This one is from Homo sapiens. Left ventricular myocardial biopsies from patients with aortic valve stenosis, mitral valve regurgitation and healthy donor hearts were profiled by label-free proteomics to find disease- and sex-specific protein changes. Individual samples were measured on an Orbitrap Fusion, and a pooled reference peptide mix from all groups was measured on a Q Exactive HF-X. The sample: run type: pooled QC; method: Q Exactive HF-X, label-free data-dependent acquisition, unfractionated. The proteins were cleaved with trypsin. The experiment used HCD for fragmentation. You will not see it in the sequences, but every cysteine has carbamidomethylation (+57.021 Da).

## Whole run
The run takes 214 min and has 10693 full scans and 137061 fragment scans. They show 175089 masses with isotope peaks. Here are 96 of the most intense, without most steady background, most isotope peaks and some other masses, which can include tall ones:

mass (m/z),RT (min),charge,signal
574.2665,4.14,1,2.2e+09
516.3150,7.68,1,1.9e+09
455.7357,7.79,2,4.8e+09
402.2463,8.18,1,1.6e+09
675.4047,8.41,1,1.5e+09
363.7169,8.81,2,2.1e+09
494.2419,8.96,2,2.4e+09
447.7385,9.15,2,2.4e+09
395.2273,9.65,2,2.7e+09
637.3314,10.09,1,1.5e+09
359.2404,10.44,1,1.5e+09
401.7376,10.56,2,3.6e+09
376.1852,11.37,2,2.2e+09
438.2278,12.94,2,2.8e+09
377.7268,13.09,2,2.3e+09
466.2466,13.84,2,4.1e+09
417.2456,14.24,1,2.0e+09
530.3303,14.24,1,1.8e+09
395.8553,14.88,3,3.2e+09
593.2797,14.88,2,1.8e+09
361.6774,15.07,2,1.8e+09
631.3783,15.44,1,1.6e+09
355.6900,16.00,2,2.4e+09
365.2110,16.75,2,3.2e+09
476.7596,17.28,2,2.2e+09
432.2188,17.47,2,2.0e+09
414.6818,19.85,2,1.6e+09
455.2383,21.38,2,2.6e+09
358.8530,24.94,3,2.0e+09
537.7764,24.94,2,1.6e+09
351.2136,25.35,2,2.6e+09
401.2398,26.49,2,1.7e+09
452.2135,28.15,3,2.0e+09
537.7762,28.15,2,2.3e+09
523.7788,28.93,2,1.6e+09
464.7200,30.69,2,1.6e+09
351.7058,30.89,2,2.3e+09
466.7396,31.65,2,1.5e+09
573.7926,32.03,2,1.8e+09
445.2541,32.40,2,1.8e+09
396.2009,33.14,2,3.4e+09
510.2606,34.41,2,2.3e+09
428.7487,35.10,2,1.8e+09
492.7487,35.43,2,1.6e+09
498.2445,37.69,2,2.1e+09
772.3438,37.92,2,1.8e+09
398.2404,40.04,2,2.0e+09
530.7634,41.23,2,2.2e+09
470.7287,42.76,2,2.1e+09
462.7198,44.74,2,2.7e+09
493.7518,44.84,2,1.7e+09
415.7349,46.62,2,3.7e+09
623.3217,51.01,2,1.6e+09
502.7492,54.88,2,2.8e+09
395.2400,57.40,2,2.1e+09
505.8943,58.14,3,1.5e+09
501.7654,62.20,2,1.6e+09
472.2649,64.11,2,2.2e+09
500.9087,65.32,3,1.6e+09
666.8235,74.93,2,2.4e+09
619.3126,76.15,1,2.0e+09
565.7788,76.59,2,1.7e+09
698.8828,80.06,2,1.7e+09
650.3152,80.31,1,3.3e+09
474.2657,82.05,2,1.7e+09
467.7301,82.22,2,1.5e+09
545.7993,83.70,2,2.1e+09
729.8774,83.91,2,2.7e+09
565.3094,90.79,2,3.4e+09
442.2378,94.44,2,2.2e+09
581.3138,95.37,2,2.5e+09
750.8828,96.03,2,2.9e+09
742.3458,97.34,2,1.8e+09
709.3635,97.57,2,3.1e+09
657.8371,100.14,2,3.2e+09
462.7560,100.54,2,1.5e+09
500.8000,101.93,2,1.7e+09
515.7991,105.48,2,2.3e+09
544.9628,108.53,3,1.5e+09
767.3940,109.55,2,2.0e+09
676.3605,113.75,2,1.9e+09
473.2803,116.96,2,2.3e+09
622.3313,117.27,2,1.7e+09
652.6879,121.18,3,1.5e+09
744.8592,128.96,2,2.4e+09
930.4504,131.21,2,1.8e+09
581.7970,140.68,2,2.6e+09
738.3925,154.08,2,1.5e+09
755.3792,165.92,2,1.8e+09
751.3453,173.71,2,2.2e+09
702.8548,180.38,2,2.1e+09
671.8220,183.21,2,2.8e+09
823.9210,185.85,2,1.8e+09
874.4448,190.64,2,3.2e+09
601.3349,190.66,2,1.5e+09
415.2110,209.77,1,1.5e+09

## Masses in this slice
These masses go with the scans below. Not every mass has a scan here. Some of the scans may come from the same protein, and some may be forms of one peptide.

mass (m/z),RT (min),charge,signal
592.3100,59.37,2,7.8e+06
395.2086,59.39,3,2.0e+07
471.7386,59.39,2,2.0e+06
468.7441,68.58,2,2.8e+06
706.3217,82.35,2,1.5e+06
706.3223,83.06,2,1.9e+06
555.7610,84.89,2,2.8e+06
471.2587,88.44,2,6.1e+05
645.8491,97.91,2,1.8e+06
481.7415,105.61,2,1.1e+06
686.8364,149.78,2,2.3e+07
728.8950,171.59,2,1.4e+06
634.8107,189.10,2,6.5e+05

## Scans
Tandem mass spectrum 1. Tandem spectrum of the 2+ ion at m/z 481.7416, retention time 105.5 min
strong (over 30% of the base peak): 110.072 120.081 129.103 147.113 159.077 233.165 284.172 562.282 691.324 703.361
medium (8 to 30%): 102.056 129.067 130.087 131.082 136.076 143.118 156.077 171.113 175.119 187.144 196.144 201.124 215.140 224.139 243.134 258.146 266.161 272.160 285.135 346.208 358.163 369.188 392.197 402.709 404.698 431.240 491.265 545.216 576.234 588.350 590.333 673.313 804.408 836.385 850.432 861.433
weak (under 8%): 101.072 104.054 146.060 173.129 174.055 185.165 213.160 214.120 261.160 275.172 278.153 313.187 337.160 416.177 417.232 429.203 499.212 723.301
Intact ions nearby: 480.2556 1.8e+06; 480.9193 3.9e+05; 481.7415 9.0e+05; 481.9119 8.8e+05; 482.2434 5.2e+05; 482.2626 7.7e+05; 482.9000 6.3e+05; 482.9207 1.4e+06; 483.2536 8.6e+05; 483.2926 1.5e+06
Peak annotations: 120.08 -> immonium F | 691.32 -> y(5) | 110.07 -> immonium H | 129.10 -> y(1)-18 | 147.11 -> y(1) | 233.17 -> internal LF-28 | 159.08 -> b(2) | 130.09 -> y(1)-17 | 861.43 -> y(7) | 143.12 -> internal GL-28 | 673.31 -> y(5)-18 | 804.41 -> y(6) | 131.08 -> a(2) | 402.71 -> y(6)(2+) | 545.22 -> internal FEHM | 102.06 -> immonium E | 272.16 -> b(3) | 171.11 -> internal GL | 261.16 -> internal LF | 104.05 -> immonium M | 278.15 -> y(2) | 337.16 -> y(5)-18(2+)
Peptide call: TGLFEHMK 95%

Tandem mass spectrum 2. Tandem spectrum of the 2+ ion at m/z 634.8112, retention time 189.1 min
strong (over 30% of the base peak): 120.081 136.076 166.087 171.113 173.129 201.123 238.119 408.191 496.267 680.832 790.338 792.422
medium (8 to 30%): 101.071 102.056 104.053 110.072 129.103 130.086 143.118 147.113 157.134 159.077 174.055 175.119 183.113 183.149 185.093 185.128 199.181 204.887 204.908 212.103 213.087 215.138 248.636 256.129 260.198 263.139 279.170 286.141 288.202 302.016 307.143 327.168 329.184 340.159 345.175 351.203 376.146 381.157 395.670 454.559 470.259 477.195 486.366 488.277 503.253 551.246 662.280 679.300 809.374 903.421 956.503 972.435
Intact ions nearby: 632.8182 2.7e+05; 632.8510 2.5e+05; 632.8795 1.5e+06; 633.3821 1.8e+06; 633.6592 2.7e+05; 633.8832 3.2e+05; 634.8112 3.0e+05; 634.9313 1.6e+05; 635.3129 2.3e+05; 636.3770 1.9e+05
Peak annotations: 120.08 -> immonium F | 166.09 -> y(1) | 790.34 -> b(7) | 136.08 -> immonium Y | 792.42 -> y(7) | 972.44 -> b(9)-18 | 662.28 -> b(6) | 279.17 -> y(2) | 185.09 -> a(2) | 477.20 -> b(4) | 101.07 -> immonium Q | 903.42 -> b(8) | 376.15 -> b(3) | 213.09 -> b(2) | 329.18 -> internal QIS
Peptide call: DPYTGQQISLF 99%

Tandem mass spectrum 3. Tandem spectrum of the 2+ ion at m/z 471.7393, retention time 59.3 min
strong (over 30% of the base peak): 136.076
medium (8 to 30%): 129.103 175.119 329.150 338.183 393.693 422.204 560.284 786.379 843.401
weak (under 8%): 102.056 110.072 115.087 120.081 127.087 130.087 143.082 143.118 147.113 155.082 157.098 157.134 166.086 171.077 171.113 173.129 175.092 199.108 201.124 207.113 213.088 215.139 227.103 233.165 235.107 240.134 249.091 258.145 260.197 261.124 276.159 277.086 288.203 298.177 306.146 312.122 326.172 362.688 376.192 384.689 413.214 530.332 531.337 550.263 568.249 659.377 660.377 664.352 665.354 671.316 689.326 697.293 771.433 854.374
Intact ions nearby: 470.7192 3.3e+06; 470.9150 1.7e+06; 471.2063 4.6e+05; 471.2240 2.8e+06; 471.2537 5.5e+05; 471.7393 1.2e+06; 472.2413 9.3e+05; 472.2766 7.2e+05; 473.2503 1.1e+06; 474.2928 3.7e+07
Peak annotations: 393.69 -> y(6)(2+) | 422.20 -> y(7)(2+) | 843.40 -> y(7) | 129.10 -> a(2) | 560.28 -> y(4) | 786.38 -> y(6) | 147.11 -> y(1) | 120.08 -> immonium F | 689.33 -> y(5) | 110.07 -> immonium H | 157.10 -> b(2) | 130.09 -> y(1)-17 | 413.21 -> y(3) | 102.06 -> immonium E | 258.15 -> y(2)-18 | 384.69 -> y(6)-18(2+) | 276.16 -> y(2) | 671.32 -> y(5)-18
Peptide call: VGPEFHEK 99%

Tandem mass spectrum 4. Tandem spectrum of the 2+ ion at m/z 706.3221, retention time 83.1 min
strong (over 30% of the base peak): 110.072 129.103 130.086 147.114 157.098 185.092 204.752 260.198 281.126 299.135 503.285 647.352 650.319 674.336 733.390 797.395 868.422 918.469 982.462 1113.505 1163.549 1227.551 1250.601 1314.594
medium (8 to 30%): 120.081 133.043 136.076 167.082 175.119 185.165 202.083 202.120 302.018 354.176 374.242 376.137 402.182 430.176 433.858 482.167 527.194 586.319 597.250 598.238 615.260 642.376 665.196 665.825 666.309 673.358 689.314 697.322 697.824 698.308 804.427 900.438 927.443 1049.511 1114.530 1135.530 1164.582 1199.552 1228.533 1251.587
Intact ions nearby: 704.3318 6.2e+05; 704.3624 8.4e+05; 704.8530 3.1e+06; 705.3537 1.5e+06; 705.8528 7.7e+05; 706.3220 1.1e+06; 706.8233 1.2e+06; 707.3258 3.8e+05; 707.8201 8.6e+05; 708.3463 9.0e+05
Peak annotations: 299.14 -> b(3) | 147.11 -> y(1) | 185.09 -> b(2) | 157.10 -> a(2) | 797.40 -> y(6) | 982.46 -> y(8) | 129.10 -> y(1)-18 | 868.42 -> y(7) | 918.47 -> y(8)-64 | 281.13 -> b(3)-18 | 1227.55 -> y(10) | 733.39 -> y(6)-64 | 1314.59 -> y(11) | 650.32 -> y(5) | 1163.55 -> y(10)-64 | 1113.51 -> y(9) | 130.09 -> y(1)-17 | 260.20 -> y(2) | 503.29 -> y(4) | 202.08 -> internal SN | 374.24 -> y(3) | 615.26 -> b(6) | 527.19 -> b(5)-17 | 697.82 -> prec-18(2+) 13C | 586.32 -> y(5)-64 | 597.25 -> b(6)-18 | 1049.51 -> y(9)-64 | 804.43 -> y(7)-64 | 167.08 -> b(2)-18 | 402.18 -> a(4) | 598.24 -> b(6)-17 | 430.18 -> b(4) | 697.32 -> prec-18(2+) | 120.08 -> immonium F
Peptide call: PSNMNAFM[+15.9949]ENLK 99%

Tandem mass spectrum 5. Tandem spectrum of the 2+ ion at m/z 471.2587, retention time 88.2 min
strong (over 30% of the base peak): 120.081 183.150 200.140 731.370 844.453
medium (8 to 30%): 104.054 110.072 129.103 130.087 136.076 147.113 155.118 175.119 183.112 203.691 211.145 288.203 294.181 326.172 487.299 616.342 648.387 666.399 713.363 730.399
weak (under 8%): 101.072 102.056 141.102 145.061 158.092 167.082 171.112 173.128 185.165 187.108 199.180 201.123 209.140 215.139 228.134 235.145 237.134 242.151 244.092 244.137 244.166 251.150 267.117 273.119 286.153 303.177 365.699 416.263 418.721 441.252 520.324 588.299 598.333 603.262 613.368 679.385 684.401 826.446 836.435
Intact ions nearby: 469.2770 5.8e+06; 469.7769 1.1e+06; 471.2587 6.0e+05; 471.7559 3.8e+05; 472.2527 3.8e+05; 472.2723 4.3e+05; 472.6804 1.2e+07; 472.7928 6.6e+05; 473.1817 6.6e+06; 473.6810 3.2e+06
Peak annotations: 731.37 -> y(6) | 183.15 -> a(2) | 844.45 -> y(7) | 616.34 -> y(5) | 713.36 -> y(6)-18 | 175.12 -> y(1) | 211.15 -> b(2) | 487.30 -> y(4) | 326.17 -> b(3) | 101.07 -> immonium Q | 242.15 -> internal LQ | 102.06 -> immonium E | 416.26 -> y(3) | 826.45 -> y(7)-18 | 303.18 -> y(2) | 158.09 -> y(1)-17 | 286.15 -> y(2)-17 | 598.33 -> y(5)-18
Peptide call: PLDEALQR 99%

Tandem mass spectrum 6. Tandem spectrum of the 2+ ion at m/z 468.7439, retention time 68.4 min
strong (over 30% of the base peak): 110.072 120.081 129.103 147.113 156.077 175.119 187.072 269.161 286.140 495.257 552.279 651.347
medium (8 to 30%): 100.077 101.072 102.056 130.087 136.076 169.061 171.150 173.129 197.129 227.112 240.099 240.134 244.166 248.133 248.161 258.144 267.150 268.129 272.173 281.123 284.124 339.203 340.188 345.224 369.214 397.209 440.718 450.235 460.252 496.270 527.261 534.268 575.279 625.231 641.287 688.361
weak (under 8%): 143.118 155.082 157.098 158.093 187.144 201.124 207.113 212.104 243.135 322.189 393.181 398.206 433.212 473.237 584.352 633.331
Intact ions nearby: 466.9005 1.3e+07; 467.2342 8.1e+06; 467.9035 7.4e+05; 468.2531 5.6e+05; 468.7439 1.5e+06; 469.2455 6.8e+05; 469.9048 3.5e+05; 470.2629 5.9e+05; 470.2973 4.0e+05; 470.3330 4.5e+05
Peak annotations: 552.28 -> y(5) | 156.08 -> y(1) | 187.07 -> b(2) | 651.35 -> y(6) | 129.10 -> internal GV-28 | 269.16 -> y(2) | 495.26 -> y(4) | 286.14 -> b(3) | 110.07 -> immonium H | 284.12 -> internal GPE | 169.06 -> b(2)-18 | 102.06 -> a(1) | 397.21 -> internal GPEL | 534.27 -> y(5)-18 | 268.13 -> b(3)-18 | 258.14 -> a(3) | 248.13 -> y(4)(2+) | 340.19 -> internal PEL | 633.33 -> y(6)-18 | 243.14 -> internal EL | 157.10 -> internal GV | 155.08 -> internal GP | 398.21 -> y(3)
Peptide call: EGVVGPELH 99%

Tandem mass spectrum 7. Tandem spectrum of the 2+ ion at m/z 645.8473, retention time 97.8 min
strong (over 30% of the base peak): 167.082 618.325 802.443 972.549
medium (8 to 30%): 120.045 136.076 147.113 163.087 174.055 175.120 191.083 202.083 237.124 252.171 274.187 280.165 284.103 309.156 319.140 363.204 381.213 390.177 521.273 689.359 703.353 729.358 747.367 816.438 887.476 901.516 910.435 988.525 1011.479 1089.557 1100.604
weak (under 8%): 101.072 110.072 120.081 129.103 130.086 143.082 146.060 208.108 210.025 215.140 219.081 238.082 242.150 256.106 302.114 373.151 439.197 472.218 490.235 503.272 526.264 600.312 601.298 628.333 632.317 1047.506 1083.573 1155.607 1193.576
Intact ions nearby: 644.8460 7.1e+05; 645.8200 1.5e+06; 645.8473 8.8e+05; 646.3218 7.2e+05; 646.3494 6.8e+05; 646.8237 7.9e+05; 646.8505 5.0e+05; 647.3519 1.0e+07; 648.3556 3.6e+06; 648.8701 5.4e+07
Peak annotations: 618.33 -> y(5) | 972.55 -> y(9) | 802.44 -> y(7) | 689.36 -> y(6) | 163.09 -> a(1) | 274.19 -> y(2) | 1100.60 -> y(10) | 901.52 -> y(8) | 175.12 -> y(1) | 319.14 -> b(2) | 390.18 -> b(3) | 472.22 -> b(4)-17 | 373.15 -> b(3)-17 | 101.07 -> immonium Q | 302.11 -> b(2)-17 | 1083.57 -> y(10)-17 | 600.31 -> y(5)-18 | 601.30 -> y(5)-17
Peptide call: W[+3.9949]QAVLAQTDVR 90%

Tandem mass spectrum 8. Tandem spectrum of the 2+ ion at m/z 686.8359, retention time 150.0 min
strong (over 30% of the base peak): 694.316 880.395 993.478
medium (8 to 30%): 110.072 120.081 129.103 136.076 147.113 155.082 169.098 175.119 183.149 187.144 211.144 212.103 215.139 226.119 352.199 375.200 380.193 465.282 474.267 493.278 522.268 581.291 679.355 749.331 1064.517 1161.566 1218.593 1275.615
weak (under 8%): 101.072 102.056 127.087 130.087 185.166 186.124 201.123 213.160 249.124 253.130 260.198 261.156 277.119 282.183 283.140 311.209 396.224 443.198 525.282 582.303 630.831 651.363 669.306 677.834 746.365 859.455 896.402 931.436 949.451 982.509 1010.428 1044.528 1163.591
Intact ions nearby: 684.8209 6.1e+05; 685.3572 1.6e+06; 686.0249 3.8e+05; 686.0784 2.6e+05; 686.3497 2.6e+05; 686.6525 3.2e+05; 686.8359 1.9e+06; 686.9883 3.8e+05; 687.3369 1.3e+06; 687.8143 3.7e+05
Peak annotations: 880.40 -> y(7) | 694.32 -> y(6) | 993.48 -> y(8) | 120.08 -> immonium F | 465.28 -> a(6) | 380.19 -> b(5) | 493.28 -> b(6) | 522.27 -> y(4) | 175.12 -> y(1) | 212.10 -> b(3) | 1275.62 -> y(12) | 155.08 -> b(2) | 1064.52 -> y(9) | 352.20 -> a(5) | 169.10 -> internal PA | 1161.57 -> y(10) | 226.12 -> internal GPA | 581.29 -> y(10)(2+) | 1218.59 -> y(11) | 679.36 -> b(7) | 651.36 -> a(7) | 277.12 -> internal FE | 127.09 -> a(2) | 249.12 -> internal FE-28 | 102.06 -> immonium E | 283.14 -> internal GGPA | 282.18 -> internal PAL | 677.83 -> prec-18(2+) | 525.28 -> internal PALWG
Peptide call: PGGPALWGDAFER 99%

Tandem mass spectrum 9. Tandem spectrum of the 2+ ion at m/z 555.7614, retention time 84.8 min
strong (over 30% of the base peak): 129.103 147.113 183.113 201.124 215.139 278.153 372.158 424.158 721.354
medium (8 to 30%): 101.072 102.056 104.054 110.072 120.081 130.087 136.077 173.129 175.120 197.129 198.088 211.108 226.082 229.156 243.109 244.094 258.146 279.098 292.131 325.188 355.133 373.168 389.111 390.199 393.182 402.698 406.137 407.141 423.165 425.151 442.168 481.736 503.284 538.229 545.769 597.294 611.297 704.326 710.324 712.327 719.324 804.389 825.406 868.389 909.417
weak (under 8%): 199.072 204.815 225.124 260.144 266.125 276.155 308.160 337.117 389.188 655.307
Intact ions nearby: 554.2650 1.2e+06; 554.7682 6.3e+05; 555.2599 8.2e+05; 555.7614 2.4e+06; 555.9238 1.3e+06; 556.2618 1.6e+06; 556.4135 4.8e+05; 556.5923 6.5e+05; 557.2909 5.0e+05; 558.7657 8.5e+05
Peak annotations: 147.11 -> y(1) | 372.16 -> b(3)-18 | 129.10 -> y(1)-18 | 215.14 -> a(2) | 721.35 -> y(5) | 102.06 -> a(1) | 390.20 -> y(3) | 503.28 -> y(4) | 130.09 -> y(1)-17 | 104.05 -> immonium M | 868.39 -> y(6) | 704.33 -> y(5)-17 | 804.39 -> y(6)-64 | 258.15 -> y(2)-18 | 225.12 -> b(2)-18 | 276.16 -> y(2)
Peptide call: ELM[+15.9949]W[+31.9898]LNEK 90%

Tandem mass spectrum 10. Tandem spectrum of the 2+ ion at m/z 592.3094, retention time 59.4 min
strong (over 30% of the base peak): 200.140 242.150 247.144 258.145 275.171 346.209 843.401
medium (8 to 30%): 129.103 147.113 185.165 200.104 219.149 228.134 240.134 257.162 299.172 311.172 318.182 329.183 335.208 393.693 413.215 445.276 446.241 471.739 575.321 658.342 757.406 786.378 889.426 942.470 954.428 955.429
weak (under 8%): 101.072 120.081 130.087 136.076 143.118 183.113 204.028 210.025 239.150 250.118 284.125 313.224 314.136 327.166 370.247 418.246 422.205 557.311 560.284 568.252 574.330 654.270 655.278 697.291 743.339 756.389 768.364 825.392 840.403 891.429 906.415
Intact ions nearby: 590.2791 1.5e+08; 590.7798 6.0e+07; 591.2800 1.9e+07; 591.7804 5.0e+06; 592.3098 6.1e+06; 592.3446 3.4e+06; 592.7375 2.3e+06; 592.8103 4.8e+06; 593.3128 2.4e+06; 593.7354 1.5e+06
Relative to scan 3, this peptide measures about 241.14 Da heavier. The two peak together, so the shorter may have broken off the longer in the ion source. Shared peaks include scan 3's y(1), y(3), y(4), y(6), y(6)(2+), y(7) and y(7)(2+).
Peak annotations: 843.40 -> y(7) | 242.15 -> b(3) | 258.15 -> y(2)-18 | 786.38 -> y(6) | 147.11 -> y(1) | 942.47 -> y(8) | 129.10 -> y(1)-18 | 393.69 -> y(6)(2+) | 413.22 -> y(3) | 471.74 -> y(8)(2+) | 422.21 -> y(7)(2+) | 101.07 -> a(2) | 120.08 -> immonium F | 560.28 -> y(4) | 768.36 -> y(6)-18 | 825.39 -> y(7)-18 | 284.13 -> internal GPE | 130.09 -> y(1)-17
Peptide call: AGLVGPEFHEK 99%

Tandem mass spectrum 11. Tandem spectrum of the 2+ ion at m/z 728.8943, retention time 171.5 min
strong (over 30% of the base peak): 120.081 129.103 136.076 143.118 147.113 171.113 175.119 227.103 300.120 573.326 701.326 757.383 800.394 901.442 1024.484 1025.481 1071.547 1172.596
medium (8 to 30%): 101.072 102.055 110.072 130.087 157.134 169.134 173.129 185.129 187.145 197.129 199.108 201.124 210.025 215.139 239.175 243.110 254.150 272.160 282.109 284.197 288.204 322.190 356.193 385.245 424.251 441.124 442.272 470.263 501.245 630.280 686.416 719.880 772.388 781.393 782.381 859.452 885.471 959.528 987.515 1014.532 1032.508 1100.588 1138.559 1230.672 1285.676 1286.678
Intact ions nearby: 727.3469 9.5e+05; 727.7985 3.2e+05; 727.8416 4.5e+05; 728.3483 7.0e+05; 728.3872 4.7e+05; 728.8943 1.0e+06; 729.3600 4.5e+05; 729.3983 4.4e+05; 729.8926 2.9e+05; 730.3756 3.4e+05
Peak annotations: 573.33 -> y(5) | 129.10 -> y(1)-18 | 147.11 -> y(1) | 227.10 -> b(2) | 199.11 -> a(2) | 959.53 -> y(8) | 130.09 -> y(1)-17 | 1230.67 -> y(11) | 719.88 -> prec-18(2+) | 102.06 -> immonium E | 686.42 -> y(6)
Peptide call: PETGLCLLPLTDK 65%

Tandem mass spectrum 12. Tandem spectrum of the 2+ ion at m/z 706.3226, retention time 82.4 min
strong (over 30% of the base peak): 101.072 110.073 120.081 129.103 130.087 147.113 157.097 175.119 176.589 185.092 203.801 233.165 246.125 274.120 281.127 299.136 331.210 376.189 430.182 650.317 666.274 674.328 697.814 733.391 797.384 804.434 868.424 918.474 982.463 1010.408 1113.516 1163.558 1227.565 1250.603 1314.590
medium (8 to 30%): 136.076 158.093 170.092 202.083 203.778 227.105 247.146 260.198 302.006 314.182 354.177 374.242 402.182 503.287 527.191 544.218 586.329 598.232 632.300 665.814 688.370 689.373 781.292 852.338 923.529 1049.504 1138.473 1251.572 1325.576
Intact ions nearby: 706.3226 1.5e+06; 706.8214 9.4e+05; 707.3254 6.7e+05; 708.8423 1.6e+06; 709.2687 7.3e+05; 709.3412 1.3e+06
The same precursor as scan 4. Recurring here: that scan's y(4), y(5), y(6), y(7), y(8), y(9), y(10) and y(11).
Peak annotations: 299.14 -> b(3) | 982.46 -> y(8) | 147.11 -> y(1) | 185.09 -> b(2) | 129.10 -> y(1)-18 | 674.33 -> prec-64(2+) | 797.38 -> y(6) | 157.10 -> a(2) | 868.42 -> y(7) | 1314.59 -> y(11) | 697.81 -> prec-17(2+) | 130.09 -> y(1)-17 | 918.47 -> y(8)-64 | 1227.57 -> y(10) | 120.08 -> immonium F | 650.32 -> y(5) | 281.13 -> b(3)-18 | 733.39 -> y(6)-64 | 1113.52 -> y(9) | 430.18 -> b(4) | 1163.56 -> y(10)-64 | 527.19 -> b(5)-17 | 503.29 -> y(4) | 202.08 -> internal SN | 260.20 -> y(2) | 374.24 -> y(3) | 598.23 -> b(6)-17 | 402.18 -> a(4) | 632.30 -> y(5)-18 | 544.22 -> b(5)
Peptide call: PSNMNAFM[+15.9949]ENLK 99%

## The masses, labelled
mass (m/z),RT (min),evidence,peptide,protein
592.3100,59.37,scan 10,AGLVGPEFHEK,PLEC
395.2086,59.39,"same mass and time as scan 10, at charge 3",AGLVGPEFHEK,PLEC
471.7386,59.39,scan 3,VGPEFHEK,PLEC
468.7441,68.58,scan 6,EGVVGPELH,PLEC
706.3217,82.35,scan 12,PSNMNAFM[+15.9949]ENLK,NIPSNAP3B
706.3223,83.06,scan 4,PSNMNAFM[+15.9949]ENLK,NIPSNAP3B
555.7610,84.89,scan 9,ELM[+15.9949]W[+31.9898]LNEK,PLEC
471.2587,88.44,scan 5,PLDEALQR,PLEC
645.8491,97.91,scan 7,W[+3.9949]QAVLAQTDVR,PLEC
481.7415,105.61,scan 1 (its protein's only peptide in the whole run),TGLFEHMK,TRAPPC14 (rests on one peptide)
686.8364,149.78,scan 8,PGGPALWGDAFER,NIPSNAP3B
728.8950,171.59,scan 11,PETGLCLLPLTDK (uncertain),"PLEC, if the peptide is right"
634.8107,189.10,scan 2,DPYTGQQISLF,PLEC (or a close relative)

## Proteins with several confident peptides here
- Scans 2, 3, 5, 6, 7, 9 and 10: 7 peptides of Plectin (PLEC, Q15149). These scans cover residues 765-772, 1325-1335, 2893-2901, 2916-2926, 3221-3231 and 4544-4551 of its 4684 residues. 1 of the peptides could also come from a close relative. Scan 11 may belong here too.
- Scans 4, 8 and 12: 2 peptides of Protein NipSnap homolog 3B (NIPSNAP3B, Q9BS92). These scans cover residues 46-57 and 155-167 of its 247 residues.